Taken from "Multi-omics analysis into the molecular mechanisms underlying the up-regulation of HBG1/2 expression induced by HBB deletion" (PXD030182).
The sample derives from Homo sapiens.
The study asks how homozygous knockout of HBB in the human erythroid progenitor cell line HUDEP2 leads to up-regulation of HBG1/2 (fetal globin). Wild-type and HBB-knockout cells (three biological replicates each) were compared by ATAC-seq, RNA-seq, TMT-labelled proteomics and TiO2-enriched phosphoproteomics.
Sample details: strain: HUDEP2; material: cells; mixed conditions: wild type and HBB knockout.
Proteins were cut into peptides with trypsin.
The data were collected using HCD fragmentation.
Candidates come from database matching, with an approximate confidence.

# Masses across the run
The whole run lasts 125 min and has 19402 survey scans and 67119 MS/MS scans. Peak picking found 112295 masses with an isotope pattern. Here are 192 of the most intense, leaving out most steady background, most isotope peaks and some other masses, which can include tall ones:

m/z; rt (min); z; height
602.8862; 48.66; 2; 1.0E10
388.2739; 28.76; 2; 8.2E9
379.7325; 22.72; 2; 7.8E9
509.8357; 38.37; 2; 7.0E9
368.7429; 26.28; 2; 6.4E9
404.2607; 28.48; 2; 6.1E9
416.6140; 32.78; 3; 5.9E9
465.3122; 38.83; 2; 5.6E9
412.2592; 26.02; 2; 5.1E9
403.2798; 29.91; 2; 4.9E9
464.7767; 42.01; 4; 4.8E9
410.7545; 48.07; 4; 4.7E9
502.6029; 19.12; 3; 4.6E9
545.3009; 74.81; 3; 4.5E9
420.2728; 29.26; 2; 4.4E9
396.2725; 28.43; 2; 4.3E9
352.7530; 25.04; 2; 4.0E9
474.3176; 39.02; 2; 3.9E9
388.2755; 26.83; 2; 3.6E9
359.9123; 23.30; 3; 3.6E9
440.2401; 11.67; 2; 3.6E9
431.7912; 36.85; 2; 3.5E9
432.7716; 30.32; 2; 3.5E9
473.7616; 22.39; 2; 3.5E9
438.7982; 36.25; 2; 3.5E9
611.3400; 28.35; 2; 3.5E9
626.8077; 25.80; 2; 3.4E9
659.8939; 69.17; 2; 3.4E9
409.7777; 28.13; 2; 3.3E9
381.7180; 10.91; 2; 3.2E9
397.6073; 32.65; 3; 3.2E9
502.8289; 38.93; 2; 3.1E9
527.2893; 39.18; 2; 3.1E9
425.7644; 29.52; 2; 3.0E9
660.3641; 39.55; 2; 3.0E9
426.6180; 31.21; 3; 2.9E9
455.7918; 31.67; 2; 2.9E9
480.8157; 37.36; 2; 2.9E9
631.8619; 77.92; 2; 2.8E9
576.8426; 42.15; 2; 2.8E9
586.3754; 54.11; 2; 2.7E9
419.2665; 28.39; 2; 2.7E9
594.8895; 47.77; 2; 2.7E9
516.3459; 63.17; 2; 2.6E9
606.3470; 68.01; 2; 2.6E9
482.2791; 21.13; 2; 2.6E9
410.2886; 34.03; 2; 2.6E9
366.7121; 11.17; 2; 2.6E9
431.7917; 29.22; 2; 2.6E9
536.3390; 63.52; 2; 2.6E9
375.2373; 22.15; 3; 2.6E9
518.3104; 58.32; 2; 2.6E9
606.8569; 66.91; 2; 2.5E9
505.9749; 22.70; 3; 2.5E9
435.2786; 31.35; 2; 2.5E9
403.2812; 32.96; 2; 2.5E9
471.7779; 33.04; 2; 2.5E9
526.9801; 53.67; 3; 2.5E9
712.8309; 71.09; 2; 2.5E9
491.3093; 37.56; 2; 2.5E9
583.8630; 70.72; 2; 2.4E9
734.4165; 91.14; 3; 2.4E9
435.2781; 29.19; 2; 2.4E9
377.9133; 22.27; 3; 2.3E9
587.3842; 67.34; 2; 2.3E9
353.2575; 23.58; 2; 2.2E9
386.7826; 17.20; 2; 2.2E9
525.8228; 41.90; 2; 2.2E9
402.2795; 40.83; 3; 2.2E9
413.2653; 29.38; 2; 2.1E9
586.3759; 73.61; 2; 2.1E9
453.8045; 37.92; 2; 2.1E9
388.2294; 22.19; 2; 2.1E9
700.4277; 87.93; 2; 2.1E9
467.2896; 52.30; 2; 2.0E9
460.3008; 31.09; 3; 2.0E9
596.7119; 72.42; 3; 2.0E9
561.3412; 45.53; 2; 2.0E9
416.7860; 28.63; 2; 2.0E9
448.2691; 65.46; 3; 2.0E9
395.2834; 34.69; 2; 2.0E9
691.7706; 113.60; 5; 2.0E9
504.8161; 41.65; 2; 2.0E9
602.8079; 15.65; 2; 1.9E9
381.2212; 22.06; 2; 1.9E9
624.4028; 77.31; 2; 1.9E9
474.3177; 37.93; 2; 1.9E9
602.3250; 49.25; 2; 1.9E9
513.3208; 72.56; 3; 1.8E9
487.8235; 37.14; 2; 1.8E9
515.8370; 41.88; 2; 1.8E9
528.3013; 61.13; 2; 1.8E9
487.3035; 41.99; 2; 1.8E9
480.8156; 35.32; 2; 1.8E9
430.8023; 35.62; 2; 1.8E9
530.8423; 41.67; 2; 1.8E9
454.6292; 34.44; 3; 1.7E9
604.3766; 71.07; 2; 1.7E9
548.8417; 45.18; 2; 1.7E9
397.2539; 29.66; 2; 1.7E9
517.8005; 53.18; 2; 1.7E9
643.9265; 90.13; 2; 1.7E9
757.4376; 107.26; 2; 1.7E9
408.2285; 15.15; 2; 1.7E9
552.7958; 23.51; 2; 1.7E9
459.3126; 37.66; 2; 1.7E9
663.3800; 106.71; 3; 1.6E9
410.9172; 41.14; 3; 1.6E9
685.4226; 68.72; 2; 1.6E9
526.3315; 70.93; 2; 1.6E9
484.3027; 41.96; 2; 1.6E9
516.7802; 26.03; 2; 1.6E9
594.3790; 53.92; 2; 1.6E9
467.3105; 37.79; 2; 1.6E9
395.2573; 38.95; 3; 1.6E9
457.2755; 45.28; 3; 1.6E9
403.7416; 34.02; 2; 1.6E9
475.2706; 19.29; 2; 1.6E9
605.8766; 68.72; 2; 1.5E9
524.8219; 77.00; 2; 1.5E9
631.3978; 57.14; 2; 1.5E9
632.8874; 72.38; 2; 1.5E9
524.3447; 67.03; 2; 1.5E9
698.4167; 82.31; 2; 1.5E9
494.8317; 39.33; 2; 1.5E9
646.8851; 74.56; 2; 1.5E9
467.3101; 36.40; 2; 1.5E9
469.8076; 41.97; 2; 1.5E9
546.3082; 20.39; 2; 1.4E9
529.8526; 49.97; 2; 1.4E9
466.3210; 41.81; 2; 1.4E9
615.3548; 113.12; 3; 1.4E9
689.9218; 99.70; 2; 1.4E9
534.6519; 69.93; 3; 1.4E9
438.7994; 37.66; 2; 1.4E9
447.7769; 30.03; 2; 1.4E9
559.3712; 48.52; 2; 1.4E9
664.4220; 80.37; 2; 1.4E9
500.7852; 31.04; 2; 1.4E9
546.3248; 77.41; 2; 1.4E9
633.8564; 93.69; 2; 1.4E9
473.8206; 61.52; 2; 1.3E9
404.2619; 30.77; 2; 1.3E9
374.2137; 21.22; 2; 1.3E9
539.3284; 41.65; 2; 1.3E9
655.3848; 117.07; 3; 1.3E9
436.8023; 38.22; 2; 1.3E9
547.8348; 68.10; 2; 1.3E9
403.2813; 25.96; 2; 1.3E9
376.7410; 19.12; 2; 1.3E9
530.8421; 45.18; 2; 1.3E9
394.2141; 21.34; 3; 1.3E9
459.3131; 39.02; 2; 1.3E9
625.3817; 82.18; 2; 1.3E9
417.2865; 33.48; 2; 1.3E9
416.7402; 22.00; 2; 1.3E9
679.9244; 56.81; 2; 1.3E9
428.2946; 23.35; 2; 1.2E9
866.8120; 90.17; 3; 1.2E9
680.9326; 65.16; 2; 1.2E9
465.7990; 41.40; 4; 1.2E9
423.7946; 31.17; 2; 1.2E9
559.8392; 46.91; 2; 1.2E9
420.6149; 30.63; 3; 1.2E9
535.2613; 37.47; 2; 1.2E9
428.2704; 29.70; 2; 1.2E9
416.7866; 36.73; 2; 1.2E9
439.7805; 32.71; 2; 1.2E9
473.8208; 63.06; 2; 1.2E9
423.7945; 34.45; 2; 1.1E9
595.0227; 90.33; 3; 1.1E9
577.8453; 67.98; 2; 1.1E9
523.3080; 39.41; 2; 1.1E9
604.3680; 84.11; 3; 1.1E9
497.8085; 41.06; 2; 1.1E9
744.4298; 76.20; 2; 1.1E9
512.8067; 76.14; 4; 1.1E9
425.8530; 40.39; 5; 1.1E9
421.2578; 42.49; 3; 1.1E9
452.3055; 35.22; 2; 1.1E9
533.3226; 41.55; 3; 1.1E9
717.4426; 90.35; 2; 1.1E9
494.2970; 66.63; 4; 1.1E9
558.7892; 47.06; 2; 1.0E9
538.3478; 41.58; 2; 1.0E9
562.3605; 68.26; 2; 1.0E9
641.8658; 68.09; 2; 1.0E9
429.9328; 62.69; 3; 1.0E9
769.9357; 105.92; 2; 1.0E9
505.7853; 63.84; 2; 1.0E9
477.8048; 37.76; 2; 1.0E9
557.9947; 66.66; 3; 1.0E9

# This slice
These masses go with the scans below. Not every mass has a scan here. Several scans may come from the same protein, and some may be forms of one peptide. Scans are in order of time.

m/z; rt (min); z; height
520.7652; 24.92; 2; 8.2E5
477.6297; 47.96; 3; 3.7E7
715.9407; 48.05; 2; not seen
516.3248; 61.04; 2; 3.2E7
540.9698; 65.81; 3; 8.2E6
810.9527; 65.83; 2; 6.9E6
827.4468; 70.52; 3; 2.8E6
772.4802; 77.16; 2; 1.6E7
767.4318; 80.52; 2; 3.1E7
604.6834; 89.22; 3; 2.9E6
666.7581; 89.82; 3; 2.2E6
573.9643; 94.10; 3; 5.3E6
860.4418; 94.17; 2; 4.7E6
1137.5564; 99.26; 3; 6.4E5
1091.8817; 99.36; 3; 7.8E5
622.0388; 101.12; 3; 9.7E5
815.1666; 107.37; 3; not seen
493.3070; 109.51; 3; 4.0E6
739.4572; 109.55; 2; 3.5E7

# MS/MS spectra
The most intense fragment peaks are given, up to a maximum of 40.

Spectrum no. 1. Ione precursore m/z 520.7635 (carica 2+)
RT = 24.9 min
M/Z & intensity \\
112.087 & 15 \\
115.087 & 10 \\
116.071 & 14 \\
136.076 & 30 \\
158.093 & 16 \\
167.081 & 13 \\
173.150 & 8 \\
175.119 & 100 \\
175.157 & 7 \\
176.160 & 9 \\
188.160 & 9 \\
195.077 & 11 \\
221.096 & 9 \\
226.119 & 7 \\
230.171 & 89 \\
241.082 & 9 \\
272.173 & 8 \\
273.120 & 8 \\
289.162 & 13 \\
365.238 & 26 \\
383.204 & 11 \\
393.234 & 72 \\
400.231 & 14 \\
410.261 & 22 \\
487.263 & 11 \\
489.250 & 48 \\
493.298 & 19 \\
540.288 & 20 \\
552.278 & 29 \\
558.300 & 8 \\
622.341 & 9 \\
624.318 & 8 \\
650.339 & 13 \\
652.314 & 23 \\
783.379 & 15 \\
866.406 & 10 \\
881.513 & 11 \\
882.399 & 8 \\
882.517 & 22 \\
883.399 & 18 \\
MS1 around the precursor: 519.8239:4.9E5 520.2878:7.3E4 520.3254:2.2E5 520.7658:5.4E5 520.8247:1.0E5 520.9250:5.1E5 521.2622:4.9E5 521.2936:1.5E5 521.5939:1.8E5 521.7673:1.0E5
Interpretation: (+229.16)-SGDYVDR
Conf.: 40%
Protein: Intermembrane lipid transfer protein VPS13D (VPS13D, Q5THJ4), if the peptide is right
Fragment annotation:
m/z 175.119: y1 +R
m/z 552.278: y4 +YVD
m/z 489.250: b3 +(+229.16)-SGD
m/z 652.314: b4 +Y
m/z 866.406: b6 +VD
m/z 158.093: y1-NH3
m/z 273.120: y2-NH3
m/z 624.318: a4
m/z 112.087: R-NH3 immonium
m/z 136.076: Y immonium
m/z 230.171: cleaved tag

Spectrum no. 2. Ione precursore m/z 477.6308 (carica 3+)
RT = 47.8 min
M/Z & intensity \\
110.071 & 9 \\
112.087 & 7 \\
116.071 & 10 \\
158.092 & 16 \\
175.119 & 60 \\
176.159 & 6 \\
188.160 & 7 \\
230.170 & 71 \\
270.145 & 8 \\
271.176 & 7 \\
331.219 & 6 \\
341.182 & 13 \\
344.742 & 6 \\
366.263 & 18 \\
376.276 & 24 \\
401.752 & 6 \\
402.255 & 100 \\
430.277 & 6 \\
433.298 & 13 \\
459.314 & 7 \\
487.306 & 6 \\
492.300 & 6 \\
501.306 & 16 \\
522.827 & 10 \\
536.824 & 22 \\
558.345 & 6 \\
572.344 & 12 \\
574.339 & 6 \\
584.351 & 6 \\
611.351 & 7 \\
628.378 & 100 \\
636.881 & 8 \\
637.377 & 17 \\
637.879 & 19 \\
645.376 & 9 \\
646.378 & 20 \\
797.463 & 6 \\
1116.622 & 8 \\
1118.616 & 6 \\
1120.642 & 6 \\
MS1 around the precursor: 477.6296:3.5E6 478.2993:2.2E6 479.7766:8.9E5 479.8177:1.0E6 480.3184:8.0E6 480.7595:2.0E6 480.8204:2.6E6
Interpretation: (+229.16)-TK(+229.16)DPTAALR
Conf.: 99%
Protein: Pseudouridylate synthase 7 homolog (PUS7, Q96PZ0)
Fragment annotation:
m/z 175.119: y1 +R
m/z 430.277: y4 +AAL
m/z 628.378: y6 +PT
m/z 331.219: b1 +(+229.16)-T
m/z 344.742: b2 2+ +K(+229.16)
m/z 402.255: b3 2+ +D
m/z 501.306: b5 2+ +PT
m/z 536.824: b6 2+ +A
m/z 572.344: b7 2+ +A
m/z 158.092: y1-NH3
m/z 271.176: y2-NH3
m/z 611.351: y6-NH3
m/z 492.300: b5-H2O 2+
m/z 270.145: internal PTA
m/z 341.182: internal PTAA
m/z 112.087: R-NH3 immonium
m/z 230.170: cleaved tag

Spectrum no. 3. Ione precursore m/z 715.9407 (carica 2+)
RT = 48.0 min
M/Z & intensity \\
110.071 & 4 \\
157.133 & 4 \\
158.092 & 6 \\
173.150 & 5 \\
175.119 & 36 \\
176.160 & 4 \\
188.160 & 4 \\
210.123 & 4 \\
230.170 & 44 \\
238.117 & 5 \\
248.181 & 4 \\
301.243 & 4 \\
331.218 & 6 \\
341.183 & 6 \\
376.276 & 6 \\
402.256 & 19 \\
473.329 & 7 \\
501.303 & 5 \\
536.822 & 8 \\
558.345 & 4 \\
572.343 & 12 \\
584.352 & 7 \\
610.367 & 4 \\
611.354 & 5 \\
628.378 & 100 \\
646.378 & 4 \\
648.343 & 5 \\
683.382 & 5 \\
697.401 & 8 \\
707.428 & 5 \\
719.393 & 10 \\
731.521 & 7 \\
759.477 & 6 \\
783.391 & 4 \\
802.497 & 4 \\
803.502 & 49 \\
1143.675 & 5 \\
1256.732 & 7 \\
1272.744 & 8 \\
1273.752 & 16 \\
The same neutral mass as scan 2, at another charge and at about the same time. Shared peaks include that scan's b1, b5 2+, b6 2+, b7 2+, y1 and y6.
Interpretation: (+229.16)-TK(+229.16)DPTAALR
Conf.: 99%
Protein: Pseudouridylate synthase 7 homolog (PUS7, Q96PZ0)
Fragment annotation:
m/z 175.119: y1 +R
m/z 628.378: y6
m/z 331.218: b1 +(+229.16)-T
m/z 803.502: b3 +K(+229.16)D
m/z 501.303: b5 2+ +PT
m/z 536.822: b6 2+ +A
m/z 1143.675: b7 +A
m/z 572.343: b7 2+
m/z 158.092: y1-NH3
m/z 610.367: y6-H2O
m/z 611.354: y6-NH3
m/z 707.428: prec-NH3 2+
m/z 341.183: internal PTAA
m/z 230.170: cleaved tag

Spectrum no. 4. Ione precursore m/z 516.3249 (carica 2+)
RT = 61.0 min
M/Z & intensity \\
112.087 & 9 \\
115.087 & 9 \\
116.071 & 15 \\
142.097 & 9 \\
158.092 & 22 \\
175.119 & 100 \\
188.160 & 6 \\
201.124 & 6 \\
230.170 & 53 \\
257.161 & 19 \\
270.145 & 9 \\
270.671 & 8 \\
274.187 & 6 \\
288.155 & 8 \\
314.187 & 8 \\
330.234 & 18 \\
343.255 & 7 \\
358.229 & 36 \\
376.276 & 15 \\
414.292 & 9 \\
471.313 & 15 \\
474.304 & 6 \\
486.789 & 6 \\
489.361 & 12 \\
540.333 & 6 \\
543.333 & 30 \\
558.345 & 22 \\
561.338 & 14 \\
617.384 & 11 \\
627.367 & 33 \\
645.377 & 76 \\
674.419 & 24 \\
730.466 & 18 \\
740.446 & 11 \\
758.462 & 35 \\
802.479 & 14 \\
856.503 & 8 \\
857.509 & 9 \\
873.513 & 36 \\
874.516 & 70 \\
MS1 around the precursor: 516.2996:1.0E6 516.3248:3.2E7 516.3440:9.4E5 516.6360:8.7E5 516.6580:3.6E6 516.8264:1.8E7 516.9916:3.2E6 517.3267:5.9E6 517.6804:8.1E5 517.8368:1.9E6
Interpretation: (+229.16)-QLSSLVR
Conf.: 85%
Competing matches: (+229.16)-QISSLVR, 10%
The I/L forms fit the peaks equally well.
Protein: Rab GTPase-activating protein 1 (RABGAP1, Q9Y3P9) (or a close relative)
Fragment annotation for the leading candidate:
m/z 175.119: y1 +R
m/z 274.187: y2 +V
m/z 474.304: y4 +SL
m/z 561.338: y5 +S
m/z 674.419: y6 +L
m/z 358.229: b1 +(+229.16)-Q
m/z 471.313: b2 +L
m/z 558.345: b3 +S
m/z 645.377: b4 +S
m/z 758.462: b5 +L
m/z 158.092: y1-NH3
m/z 257.161: y2-NH3
m/z 540.333: b3-H2O
m/z 627.367: b4-H2O
m/z 740.446: b5-H2O
m/z 330.234: a1
m/z 617.384: a4
m/z 730.466: a5
m/z 201.124: internal LS
m/z 270.145: internal LSS-H2O
m/z 288.155: internal LSS
m/z 112.087: R-NH3 immonium
m/z 230.170: cleaved tag

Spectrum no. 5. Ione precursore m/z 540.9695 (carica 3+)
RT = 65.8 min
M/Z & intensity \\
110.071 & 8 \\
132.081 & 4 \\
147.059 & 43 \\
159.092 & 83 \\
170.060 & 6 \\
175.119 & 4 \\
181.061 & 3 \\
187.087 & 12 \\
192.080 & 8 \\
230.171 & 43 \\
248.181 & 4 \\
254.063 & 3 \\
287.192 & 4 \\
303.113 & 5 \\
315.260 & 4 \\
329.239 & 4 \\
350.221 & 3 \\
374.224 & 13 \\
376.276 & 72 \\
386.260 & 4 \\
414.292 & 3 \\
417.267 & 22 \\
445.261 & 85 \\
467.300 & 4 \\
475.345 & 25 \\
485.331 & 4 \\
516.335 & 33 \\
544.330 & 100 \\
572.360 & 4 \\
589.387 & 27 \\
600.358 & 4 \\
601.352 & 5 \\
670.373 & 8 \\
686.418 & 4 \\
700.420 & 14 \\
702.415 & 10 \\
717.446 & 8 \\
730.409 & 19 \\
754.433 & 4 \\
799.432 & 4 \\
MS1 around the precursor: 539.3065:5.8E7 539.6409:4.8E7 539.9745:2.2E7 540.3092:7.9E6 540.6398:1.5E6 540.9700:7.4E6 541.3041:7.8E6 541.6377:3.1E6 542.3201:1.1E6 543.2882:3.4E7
Interpretation: [+229.1629]-GSAVWC[+71.0371]QNVK[+229.1629]
Conf.: 90%
Protein: Prosaposin (PSAP, P07602)
Fragment annotation:
m/z 376.276: y1 +K[+229.1629]
m/z 475.345: y2 +V
m/z 589.387: y3 +N
m/z 717.446: y4 +Q
m/z 287.192: b1 +[+229.1629]-G
m/z 374.224: b2 +S
m/z 445.261: b3 +A
m/z 544.330: b4 +V
m/z 730.409: b5 +W
m/z 572.360: y3-NH3
m/z 700.420: y4-NH3
m/z 417.267: a3
m/z 516.335: a4
m/z 702.415: a5
m/z 303.113: internal C[+71.0371]Q
m/z 159.092: W immonium
m/z 230.171: cleaved tag

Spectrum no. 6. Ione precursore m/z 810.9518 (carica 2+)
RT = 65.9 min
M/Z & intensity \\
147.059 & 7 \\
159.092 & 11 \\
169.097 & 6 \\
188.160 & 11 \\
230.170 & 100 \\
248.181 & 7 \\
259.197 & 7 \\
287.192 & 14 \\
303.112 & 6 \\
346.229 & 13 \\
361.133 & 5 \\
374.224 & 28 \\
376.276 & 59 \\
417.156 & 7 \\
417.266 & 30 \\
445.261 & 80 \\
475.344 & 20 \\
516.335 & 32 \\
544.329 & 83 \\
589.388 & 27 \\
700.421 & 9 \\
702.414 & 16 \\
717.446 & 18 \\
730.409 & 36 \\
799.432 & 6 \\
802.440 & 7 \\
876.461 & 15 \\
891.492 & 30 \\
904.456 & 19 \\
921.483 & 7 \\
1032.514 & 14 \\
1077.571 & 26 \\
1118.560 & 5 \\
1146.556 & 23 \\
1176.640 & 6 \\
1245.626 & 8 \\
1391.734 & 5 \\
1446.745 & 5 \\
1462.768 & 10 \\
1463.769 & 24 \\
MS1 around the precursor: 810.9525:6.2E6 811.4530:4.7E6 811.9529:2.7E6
Same neutral mass as scan 5, at another charge and at about the same time. The peaks in common include that scan's b2, b3, b4, b5, y1, y2, y3 and y4.
Interpretation: [+229.1629]-GSAVWC[+71.0371]QNVK[+229.1629]
Conf.: 90%
Protein: Prosaposin (PSAP, P07602)
Fragment annotation:
m/z 376.276: y1 +K[+229.1629]
m/z 475.344: y2 +V
m/z 589.388: y3 +N
m/z 717.446: y4 +Q
m/z 891.492: y5 +C[+71.0371]
m/z 1077.571: y6 +W
m/z 1176.640: y7 +V
m/z 287.192: b1 +[+229.1629]-G
m/z 374.224: b2 +S
m/z 445.261: b3 +A
m/z 544.329: b4 +V
m/z 730.409: b5 +W
m/z 904.456: b6 +C[+71.0371]
m/z 1032.514: b7 +Q
m/z 1146.556: b8 +N
m/z 1245.626: b9 +V
m/z 700.421: y4-NH3
m/z 259.197: a1
m/z 346.229: a2
m/z 417.266: a3
m/z 516.335: a4
m/z 702.414: a5
m/z 876.461: a6
m/z 1118.560: a8
m/z 802.440: prec-NH3 2+
m/z 303.112: internal C[+71.0371]Q
m/z 361.133: internal WC[+71.0371]
m/z 417.156: internal C[+71.0371]QN
m/z 159.092: W immonium
m/z 230.170: cleaved tag

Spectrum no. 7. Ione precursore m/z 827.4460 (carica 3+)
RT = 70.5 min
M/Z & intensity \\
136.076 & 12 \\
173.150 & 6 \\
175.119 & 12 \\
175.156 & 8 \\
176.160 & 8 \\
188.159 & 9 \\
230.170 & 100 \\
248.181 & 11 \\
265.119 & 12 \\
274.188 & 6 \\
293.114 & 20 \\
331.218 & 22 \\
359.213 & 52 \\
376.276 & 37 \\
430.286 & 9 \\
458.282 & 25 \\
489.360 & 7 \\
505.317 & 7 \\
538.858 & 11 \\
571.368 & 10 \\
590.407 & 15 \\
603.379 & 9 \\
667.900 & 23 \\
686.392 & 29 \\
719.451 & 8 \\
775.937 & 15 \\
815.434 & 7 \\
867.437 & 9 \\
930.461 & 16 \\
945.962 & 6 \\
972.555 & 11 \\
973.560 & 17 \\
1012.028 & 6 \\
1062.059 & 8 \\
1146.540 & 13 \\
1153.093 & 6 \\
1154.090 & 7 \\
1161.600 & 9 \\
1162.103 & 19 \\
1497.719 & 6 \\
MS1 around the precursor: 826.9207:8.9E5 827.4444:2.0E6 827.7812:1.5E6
Interpretation: (+229.16)-EVLDEDTDEEK(+229.16)ETLK(+229.16)
Conf.: 99%
Protein: Rab GTPase-activating protein 1 (RABGAP1, Q9Y3P9)
Fragment annotation:
m/z 376.276: y1 +K(+229.16)
m/z 489.360: y2 +L
m/z 590.407: y3 +T
m/z 719.451: y4 +E
m/z 538.858: y5 2+ +K(+229.16)
m/z 603.379: y6 2+ +E
m/z 667.900: y7 2+ +E
m/z 775.937: y9 2+ +TD
m/z 1012.028: y13 2+
m/z 359.213: b1 +(+229.16)-E
m/z 458.282: b2 +V
m/z 571.368: b3 +L
m/z 686.392: b4 +D
m/z 815.434: b5 +E
m/z 930.461: b6 +D
m/z 1146.540: b8 +TD
m/z 945.962: b12 2+
m/z 331.218: a1
m/z 430.286: a2
m/z 230.170: cleaved tag

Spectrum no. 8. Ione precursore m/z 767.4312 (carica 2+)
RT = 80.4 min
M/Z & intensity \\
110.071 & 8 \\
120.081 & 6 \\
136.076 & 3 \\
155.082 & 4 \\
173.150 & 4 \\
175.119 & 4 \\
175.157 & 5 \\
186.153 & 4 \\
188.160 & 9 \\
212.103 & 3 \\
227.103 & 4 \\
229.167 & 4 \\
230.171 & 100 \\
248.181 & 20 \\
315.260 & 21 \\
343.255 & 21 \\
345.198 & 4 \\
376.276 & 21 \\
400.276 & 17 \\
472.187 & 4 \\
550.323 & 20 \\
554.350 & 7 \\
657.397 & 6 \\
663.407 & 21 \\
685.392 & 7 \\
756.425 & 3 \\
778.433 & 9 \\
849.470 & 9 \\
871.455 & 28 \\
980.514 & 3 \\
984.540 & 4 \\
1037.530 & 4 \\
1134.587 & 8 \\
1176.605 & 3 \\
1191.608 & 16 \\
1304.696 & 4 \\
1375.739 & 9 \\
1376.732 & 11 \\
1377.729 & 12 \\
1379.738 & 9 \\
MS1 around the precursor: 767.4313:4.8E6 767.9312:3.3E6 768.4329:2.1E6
Interpretation: [+229.1629]-LGPGMADIC[+71.0371]K[+229.1629]
Conf.: 90%
Protein: Prosaposin (PSAP, P07602)
Fragment annotation:
m/z 376.276: y1 +K[+229.1629]
m/z 550.323: y2 +C[+71.0371]
m/z 663.407: y3 +I
m/z 778.433: y4 +D
m/z 849.470: y5 +A
m/z 980.514: y6 +M
m/z 1037.530: y7 +G
m/z 1134.587: y8 +P
m/z 1191.608: y9 +G
m/z 343.255: b1 +[+229.1629]-L
m/z 400.276: b2 +G
m/z 554.350: b4 +PG
m/z 685.392: b5 +M
m/z 756.425: b6 +A
m/z 871.455: b7 +D
m/z 984.540: b8 +I
m/z 315.260: a1
m/z 657.397: a5
m/z 155.082: internal GP
m/z 212.103: internal GPG
m/z 472.187: internal PGMAD
m/z 230.171: cleaved tag

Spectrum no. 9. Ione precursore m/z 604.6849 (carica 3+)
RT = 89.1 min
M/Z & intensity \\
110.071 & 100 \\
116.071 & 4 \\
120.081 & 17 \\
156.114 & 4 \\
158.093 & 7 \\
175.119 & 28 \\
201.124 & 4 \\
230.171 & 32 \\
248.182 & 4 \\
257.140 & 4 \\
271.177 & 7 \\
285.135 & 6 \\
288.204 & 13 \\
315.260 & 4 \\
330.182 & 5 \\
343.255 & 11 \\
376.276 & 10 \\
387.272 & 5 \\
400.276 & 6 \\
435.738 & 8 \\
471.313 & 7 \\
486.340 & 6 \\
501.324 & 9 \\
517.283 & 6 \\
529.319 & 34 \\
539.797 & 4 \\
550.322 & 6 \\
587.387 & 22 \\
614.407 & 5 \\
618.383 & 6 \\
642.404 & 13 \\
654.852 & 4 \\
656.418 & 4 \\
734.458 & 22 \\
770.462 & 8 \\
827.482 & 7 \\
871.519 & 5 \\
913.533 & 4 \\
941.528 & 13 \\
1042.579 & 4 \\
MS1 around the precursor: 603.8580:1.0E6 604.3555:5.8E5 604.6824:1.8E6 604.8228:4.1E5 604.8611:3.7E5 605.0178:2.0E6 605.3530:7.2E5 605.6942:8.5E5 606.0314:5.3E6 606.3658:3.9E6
Interpretation: (+229.16)-LGELQGNHFTVVLR
Conf.: 99%
Protein: Pseudouridylate synthase 7 homolog (PUS7, Q96PZ0)
Fragment annotation:
m/z 175.119: y1 +R
m/z 288.204: y2 +L
m/z 387.272: y3 +V
m/z 486.340: y4 +V
m/z 587.387: y5 +T
m/z 734.458: y6 +F
m/z 871.519: y7 +H
m/z 1042.579: y9 +GN
m/z 343.255: b1 +(+229.16)-L
m/z 400.276: b2 +G
m/z 529.319: b3 +E
m/z 642.404: b4 +L
m/z 770.462: b5 +Q
m/z 827.482: b6 +G
m/z 941.528: b7 +N
m/z 539.797: b8 2+ +H
m/z 158.093: y1-NH3
m/z 271.177: y2-NH3
m/z 654.852: b10-H2O 2+
m/z 315.260: a1
m/z 501.324: a3
m/z 614.407: a4
m/z 913.533: a7
m/z 201.124: internal TV
m/z 257.140: internal HF-CO
m/z 285.135: internal HF
m/z 110.071: H immonium
m/z 120.081: F immonium
m/z 230.171: cleaved tag

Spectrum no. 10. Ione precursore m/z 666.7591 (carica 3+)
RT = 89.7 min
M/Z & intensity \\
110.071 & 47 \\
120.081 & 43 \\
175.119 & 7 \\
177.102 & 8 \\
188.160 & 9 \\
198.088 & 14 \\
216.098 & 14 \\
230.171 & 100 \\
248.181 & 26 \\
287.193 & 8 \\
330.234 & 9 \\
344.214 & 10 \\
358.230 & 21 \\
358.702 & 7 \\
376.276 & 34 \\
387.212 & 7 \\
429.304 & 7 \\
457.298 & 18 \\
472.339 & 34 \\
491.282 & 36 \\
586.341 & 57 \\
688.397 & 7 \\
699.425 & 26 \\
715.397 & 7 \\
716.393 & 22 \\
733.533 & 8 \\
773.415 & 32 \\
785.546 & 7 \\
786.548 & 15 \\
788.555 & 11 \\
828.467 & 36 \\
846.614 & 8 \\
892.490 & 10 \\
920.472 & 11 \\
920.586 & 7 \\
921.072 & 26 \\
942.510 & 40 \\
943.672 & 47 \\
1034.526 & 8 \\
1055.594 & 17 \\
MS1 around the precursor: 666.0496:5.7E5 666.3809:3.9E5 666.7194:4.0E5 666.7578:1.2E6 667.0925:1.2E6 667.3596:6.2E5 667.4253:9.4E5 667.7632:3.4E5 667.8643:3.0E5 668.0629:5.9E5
Interpretation: (+229.16)-GAVELENLPLK(+229.16)K(+229.16)
Conf.: 99%
Protein: Intermembrane lipid transfer protein VPS13D (VPS13D, Q5THJ4)
Fragment annotation:
m/z 376.276: y1 +K(+229.16)
m/z 733.533: y2 +K(+229.16)
m/z 846.614: y3 +L
m/z 943.672: y4 +P
m/z 472.339: y4 2+
m/z 287.193: b1 +(+229.16)-G
m/z 358.230: b2 +A
m/z 457.298: b3 +V
m/z 586.341: b4 +E
m/z 699.425: b5 +L
m/z 828.467: b6 +E
m/z 942.510: b7 +N
m/z 1055.594: b8 +L
m/z 330.234: a2
m/z 429.304: a3
m/z 230.171: cleaved tag

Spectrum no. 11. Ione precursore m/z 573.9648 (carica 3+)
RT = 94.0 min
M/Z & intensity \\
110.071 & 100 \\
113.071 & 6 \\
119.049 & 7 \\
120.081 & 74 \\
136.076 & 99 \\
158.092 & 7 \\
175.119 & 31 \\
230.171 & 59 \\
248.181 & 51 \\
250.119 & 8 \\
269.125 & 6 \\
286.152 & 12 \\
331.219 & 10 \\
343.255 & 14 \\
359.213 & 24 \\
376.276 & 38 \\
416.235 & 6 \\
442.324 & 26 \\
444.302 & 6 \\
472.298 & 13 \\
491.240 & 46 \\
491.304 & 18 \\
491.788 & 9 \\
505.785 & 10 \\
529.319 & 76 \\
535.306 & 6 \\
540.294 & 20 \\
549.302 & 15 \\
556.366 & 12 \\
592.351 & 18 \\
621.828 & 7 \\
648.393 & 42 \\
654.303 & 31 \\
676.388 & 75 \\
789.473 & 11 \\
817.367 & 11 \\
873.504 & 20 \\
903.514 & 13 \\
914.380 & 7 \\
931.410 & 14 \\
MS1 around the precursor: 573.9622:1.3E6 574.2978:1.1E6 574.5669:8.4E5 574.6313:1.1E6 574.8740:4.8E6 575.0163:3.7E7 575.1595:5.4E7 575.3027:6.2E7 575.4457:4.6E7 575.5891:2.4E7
Interpretation: (+229.16)-EIGFINYYGMQR
Conf.: 99%
Protein: Pseudouridylate synthase 7 homolog (PUS7, Q96PZ0)
Fragment annotation:
m/z 175.119: y1 +R
m/z 491.240: y4 +GMQ
m/z 654.303: y5 +Y
m/z 817.367: y6 +Y
m/z 931.410: y7 +N
m/z 359.213: b1 +(+229.16)-E
m/z 472.298: b2 +I
m/z 529.319: b3 +G
m/z 676.388: b4 +F
m/z 789.473: b5 +I
m/z 903.514: b6 +N
m/z 158.092: y1-NH3
m/z 286.152: y2-NH3
m/z 914.380: y7-NH3
m/z 331.219: a1
m/z 444.302: a2
m/z 648.393: a4
m/z 120.081: F immonium
m/z 136.076: Y immonium
m/z 230.171: cleaved tag

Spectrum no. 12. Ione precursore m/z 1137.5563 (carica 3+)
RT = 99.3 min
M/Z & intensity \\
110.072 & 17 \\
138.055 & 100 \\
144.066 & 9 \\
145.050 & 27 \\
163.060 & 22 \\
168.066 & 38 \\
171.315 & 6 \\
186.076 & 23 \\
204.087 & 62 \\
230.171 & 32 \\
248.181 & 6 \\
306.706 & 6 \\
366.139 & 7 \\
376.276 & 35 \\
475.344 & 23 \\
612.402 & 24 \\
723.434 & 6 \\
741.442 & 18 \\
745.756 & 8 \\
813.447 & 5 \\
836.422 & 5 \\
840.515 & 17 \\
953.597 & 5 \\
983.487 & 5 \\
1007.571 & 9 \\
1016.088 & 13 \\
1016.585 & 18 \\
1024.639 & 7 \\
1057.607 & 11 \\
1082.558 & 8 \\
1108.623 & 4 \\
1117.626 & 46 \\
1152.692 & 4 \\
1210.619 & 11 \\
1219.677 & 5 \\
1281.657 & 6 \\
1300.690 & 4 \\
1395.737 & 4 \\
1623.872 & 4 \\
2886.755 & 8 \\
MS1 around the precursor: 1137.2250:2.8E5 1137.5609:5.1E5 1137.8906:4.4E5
Interpretation: (+229.16)-TN(+1378.48)STFVQALVEHVK(+229.16) isolated at M+1
Conf.: 90%
Protein: Prosaposin (PSAP, P07602)
Fragment annotation:
m/z 376.276: y1 +K(+229.16)
m/z 475.344: y2 +V
m/z 612.402: y3 +H
m/z 306.706: y3 2+
m/z 741.442: y4 +E
m/z 840.515: y5 +V
m/z 953.597: y6 +L
m/z 1024.639: y7 +A
m/z 1152.692: y8 +Q
m/z 723.434: y4-H2O
m/z 138.055: HexNAc fragment
m/z 144.066: HexNAc fragment
m/z 168.066: HexNAc-2H2O
m/z 186.076: HexNAc-H2O
m/z 204.087: HexNAc
m/z 366.139: HexHexNAc
m/z 1016.088: Y0 2+
m/z 1117.626: Y1 2+
m/z 110.072: H immonium
m/z 230.171: cleaved tag
m/z 1016.585: Y0 2+ M+1

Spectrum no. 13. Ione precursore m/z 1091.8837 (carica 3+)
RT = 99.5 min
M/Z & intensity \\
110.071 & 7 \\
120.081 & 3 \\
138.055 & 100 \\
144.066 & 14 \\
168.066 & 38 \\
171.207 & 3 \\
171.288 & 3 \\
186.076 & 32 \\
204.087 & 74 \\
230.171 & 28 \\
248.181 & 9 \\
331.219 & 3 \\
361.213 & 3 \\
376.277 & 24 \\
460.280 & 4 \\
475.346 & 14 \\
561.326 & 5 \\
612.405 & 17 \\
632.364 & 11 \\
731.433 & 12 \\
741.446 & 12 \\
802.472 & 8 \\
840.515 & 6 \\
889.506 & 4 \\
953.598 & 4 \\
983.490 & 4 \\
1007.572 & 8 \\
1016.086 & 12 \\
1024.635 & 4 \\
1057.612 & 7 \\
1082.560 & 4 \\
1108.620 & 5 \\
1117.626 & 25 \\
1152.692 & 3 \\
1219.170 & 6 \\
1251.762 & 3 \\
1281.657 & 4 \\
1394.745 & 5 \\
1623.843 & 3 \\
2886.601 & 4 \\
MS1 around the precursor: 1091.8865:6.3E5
Interpretation: (+229.16)-TNSTFVQALVEHVK(+229.16) with an N-glycan of about 1241 Da, composition not settled, taking the precursor as the M+1 isotope peak
Conf.: 90%
Protein: Prosaposin (PSAP, P07602)
Fragment annotation:
m/z 376.277: y1 +K(+229.16)
m/z 475.346: y2 +V
m/z 612.405: y3 +H
m/z 741.446: y4 +E
m/z 840.515: y5 +V
m/z 953.598: y6 +L
m/z 1024.635: y7 +A
m/z 1152.692: y8 +Q
m/z 1251.762: y9 +V
m/z 331.219: b1 +(+229.16)-T
m/z 138.055: HexNAc fragment
m/z 144.066: HexNAc fragment
m/z 168.066: HexNAc-2H2O
m/z 186.076: HexNAc-H2O
m/z 204.087: HexNAc
m/z 1016.086: Y0 2+
m/z 1117.626: Y1 2+
m/z 1219.170: Y2 2+
m/z 110.071: H immonium
m/z 120.081: F immonium
m/z 230.171: cleaved tag

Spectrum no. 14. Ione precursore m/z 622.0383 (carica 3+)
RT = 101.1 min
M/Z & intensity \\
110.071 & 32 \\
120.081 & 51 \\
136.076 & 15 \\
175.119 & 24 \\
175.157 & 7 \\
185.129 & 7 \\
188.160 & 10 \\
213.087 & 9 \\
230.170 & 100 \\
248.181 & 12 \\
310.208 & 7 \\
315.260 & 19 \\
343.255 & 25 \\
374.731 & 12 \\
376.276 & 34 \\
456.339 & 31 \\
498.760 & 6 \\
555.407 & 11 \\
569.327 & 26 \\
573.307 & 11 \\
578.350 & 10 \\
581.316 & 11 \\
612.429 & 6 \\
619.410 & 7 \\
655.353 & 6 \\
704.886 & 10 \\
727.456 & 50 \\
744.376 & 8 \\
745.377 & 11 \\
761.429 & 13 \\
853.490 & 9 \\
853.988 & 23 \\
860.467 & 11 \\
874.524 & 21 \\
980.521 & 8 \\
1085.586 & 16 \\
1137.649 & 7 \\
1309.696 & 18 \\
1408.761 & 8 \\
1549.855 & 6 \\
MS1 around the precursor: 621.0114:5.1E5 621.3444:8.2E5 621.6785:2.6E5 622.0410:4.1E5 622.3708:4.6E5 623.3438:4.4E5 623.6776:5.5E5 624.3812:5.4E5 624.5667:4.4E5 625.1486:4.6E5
Interpretation: (+229.16)-LLVGDFIEESK(+229.16)R
Conf.: 99%
Protein: Intermembrane lipid transfer protein VPS13D (VPS13D, Q5THJ4)
Fragment annotation:
m/z 175.119: y1 +R
m/z 619.410: y3 +SK(+229.16)
m/z 310.208: y3 2+
m/z 374.731: y4 2+ +E
m/z 1137.649: y7 +FIE
m/z 569.327: y7 2+
m/z 1309.696: y9 +GD
m/z 655.353: y9 2+
m/z 1408.761: y10 +V
m/z 704.886: y10 2+
m/z 761.429: y11 2+ +L
m/z 343.255: b1 +(+229.16)-L
m/z 456.339: b2 +L
m/z 555.407: b3 +V
m/z 612.429: b4 +G
m/z 727.456: b5 +D
m/z 874.524: b6 +F
m/z 860.467: y5-NH3
m/z 315.260: a1
m/z 120.081: F immonium
m/z 230.170: cleaved tag

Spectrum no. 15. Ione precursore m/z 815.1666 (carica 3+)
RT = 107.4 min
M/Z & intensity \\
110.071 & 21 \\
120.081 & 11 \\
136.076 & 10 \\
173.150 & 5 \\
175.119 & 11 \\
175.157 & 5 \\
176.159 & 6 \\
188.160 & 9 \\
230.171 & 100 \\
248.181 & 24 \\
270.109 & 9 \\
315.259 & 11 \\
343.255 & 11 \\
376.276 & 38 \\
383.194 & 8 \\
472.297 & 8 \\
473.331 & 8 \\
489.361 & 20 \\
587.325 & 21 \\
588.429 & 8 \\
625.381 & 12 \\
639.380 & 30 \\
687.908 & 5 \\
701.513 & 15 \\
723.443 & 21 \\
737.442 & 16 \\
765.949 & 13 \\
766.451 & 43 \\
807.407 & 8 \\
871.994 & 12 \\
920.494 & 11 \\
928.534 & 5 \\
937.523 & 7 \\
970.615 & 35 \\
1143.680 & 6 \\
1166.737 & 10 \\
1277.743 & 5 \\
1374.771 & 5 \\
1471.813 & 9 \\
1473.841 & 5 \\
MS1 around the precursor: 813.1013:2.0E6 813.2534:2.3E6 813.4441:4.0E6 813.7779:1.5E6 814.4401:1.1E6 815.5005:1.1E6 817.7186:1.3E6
Interpretation: (+229.16)-IEDYGLK(+229.16)PVPGDLVLK(+229.16)
Conf.: 99%
Protein: Pseudouridylate synthase 7 homolog (PUS7, Q96PZ0)
Fragment annotation:
m/z 376.276: y1 +K(+229.16)
m/z 489.361: y2 +L
m/z 588.429: y3 +V
m/z 701.513: y4 +L
m/z 970.615: y7 +PGD
m/z 1166.737: y9 +PV
m/z 343.255: b1 +(+229.16)-I
m/z 472.297: b2 +E
m/z 587.325: b3 +D
m/z 807.407: b5 +YG
m/z 920.494: b6 +L
m/z 1277.743: b7 +K(+229.16)
m/z 639.380: b7 2+
m/z 687.908: b8 2+ +P
m/z 737.442: b9 2+ +V
m/z 871.994: b12 2+ +PGD
m/z 928.534: b13 2+ +L
m/z 315.259: a1
m/z 270.109: internal PGD
m/z 383.194: internal PGDL
m/z 136.076: Y immonium
m/z 230.171: cleaved tag

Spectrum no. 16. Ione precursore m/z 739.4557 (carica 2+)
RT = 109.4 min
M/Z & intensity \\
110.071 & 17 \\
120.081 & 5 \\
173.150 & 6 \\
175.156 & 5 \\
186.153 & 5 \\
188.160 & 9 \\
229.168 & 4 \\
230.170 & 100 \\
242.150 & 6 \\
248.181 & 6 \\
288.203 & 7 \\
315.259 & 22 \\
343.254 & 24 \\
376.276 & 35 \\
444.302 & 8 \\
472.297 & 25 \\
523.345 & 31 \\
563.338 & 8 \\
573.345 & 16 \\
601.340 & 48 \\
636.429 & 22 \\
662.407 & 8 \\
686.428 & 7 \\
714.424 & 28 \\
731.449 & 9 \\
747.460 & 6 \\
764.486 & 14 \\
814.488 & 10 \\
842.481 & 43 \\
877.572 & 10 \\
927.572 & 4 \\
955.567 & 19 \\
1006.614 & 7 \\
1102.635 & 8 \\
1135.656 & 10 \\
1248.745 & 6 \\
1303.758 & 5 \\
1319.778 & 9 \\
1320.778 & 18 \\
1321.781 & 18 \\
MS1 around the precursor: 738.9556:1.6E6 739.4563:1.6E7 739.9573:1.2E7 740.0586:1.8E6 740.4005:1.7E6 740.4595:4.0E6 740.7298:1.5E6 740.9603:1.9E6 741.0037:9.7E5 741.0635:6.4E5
Interpretation: (+229.16)-LEELQLFK(+229.16)
Conf.: 90%
Competing matches: (+229.16)-LEELQIFK(+229.16), 10%
The I/L forms fit the peaks equally well.
Protein: Pseudouridylate synthase 7 homolog (PUS7, Q96PZ0) (or a close relative)
Fragment annotation for the leading candidate:
m/z 376.276: y1 +K(+229.16)
m/z 523.345: y2 +F
m/z 636.429: y3 +L
m/z 764.486: y4 +Q
m/z 877.572: y5 +L
m/z 1006.614: y6 +E
m/z 1135.656: y7 +E
m/z 343.254: b1 +(+229.16)-L
m/z 472.297: b2 +E
m/z 601.340: b3 +E
m/z 714.424: b4 +L
m/z 842.481: b5 +Q
m/z 955.567: b6 +L
m/z 1102.635: b7 +F
m/z 747.460: y4-NH3
m/z 315.259: a1
m/z 444.302: a2
m/z 573.345: a3
m/z 686.428: a4
m/z 814.488: a5
m/z 927.572: a6
m/z 242.150: internal LQ
m/z 120.081: F immonium
m/z 230.170: cleaved tag

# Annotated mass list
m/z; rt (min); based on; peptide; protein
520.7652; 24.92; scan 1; (+229.16)-SGDYVDR (only a guess); VPS13D, if the peptide is right
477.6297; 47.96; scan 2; (+229.16)-TK(+229.16)DPTAALR; PUS7
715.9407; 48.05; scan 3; (+229.16)-TK(+229.16)DPTAALR; PUS7
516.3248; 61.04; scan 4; (+229.16)-QLSSLVR; RABGAP1 (or a close relative)
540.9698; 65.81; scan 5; [+229.1629]-GSAVWC[+71.0371]QNVK[+229.1629]; PSAP
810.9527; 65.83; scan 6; [+229.1629]-GSAVWC[+71.0371]QNVK[+229.1629]; PSAP
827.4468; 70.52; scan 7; (+229.16)-EVLDEDTDEEK(+229.16)ETLK(+229.16); RABGAP1
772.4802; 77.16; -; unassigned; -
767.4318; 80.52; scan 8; [+229.1629]-LGPGMADIC[+71.0371]K[+229.1629]; PSAP
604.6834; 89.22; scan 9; (+229.16)-LGELQGNHFTVVLR; PUS7
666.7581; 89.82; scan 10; (+229.16)-GAVELENLPLK(+229.16)K(+229.16); VPS13D
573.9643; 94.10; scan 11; (+229.16)-EIGFINYYGMQR; PUS7
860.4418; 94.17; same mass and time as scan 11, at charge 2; (+229.16)-EIGFINYYGMQR; PUS7
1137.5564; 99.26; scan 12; (+229.16)-TN(+1378.48)STFVQALVEHVK(+229.16) isolated at M+1; PSAP
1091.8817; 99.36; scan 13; (+229.16)-TNSTFVQALVEHVK(+229.16) carrying about 1241 Da of N-glycan of unsettled composition, taking the precursor as the M+1 isotope peak; PSAP
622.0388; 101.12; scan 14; (+229.16)-LLVGDFIEESK(+229.16)R; VPS13D
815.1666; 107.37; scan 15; (+229.16)-IEDYGLK(+229.16)PVPGDLVLK(+229.16); PUS7
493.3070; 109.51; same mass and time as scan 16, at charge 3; (+229.16)-LEELQLFK(+229.16); PUS7 (or a close relative)
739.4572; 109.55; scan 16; (+229.16)-LEELQLFK(+229.16); PUS7 (or a close relative)

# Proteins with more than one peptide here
- Scans 2, 3, 9, 11, 15 and 16: 5 peptides of Pseudouridylate synthase 7 homolog (PUS7, Q96PZ0). These scans cover residues 179-186, 337-350, 368-379, 428-436 and 492-507 of its 661 residues. 1 of the peptides could also come from a close relative.
- Scans 4 and 7: 2 peptides of Rab GTPase-activating protein 1 (RABGAP1, Q9Y3P9). These scans cover residues 558-564 and 990-1004 of its 1069 residues. 1 of the peptides could also come from a close relative.
- Scans 5, 6, 8, 12 and 13: 3 peptides of Prosaposin (PSAP, P07602). These scans cover residues 28-37, 214-227 and 233-242 of its 524 residues.
- Scans 10 and 14: 2 peptides of Intermembrane lipid transfer protein VPS13D (VPS13D, Q5THJ4). These scans cover residues 33-44 and 695-706 of its 4388 residues. Scan 1 may belong here too.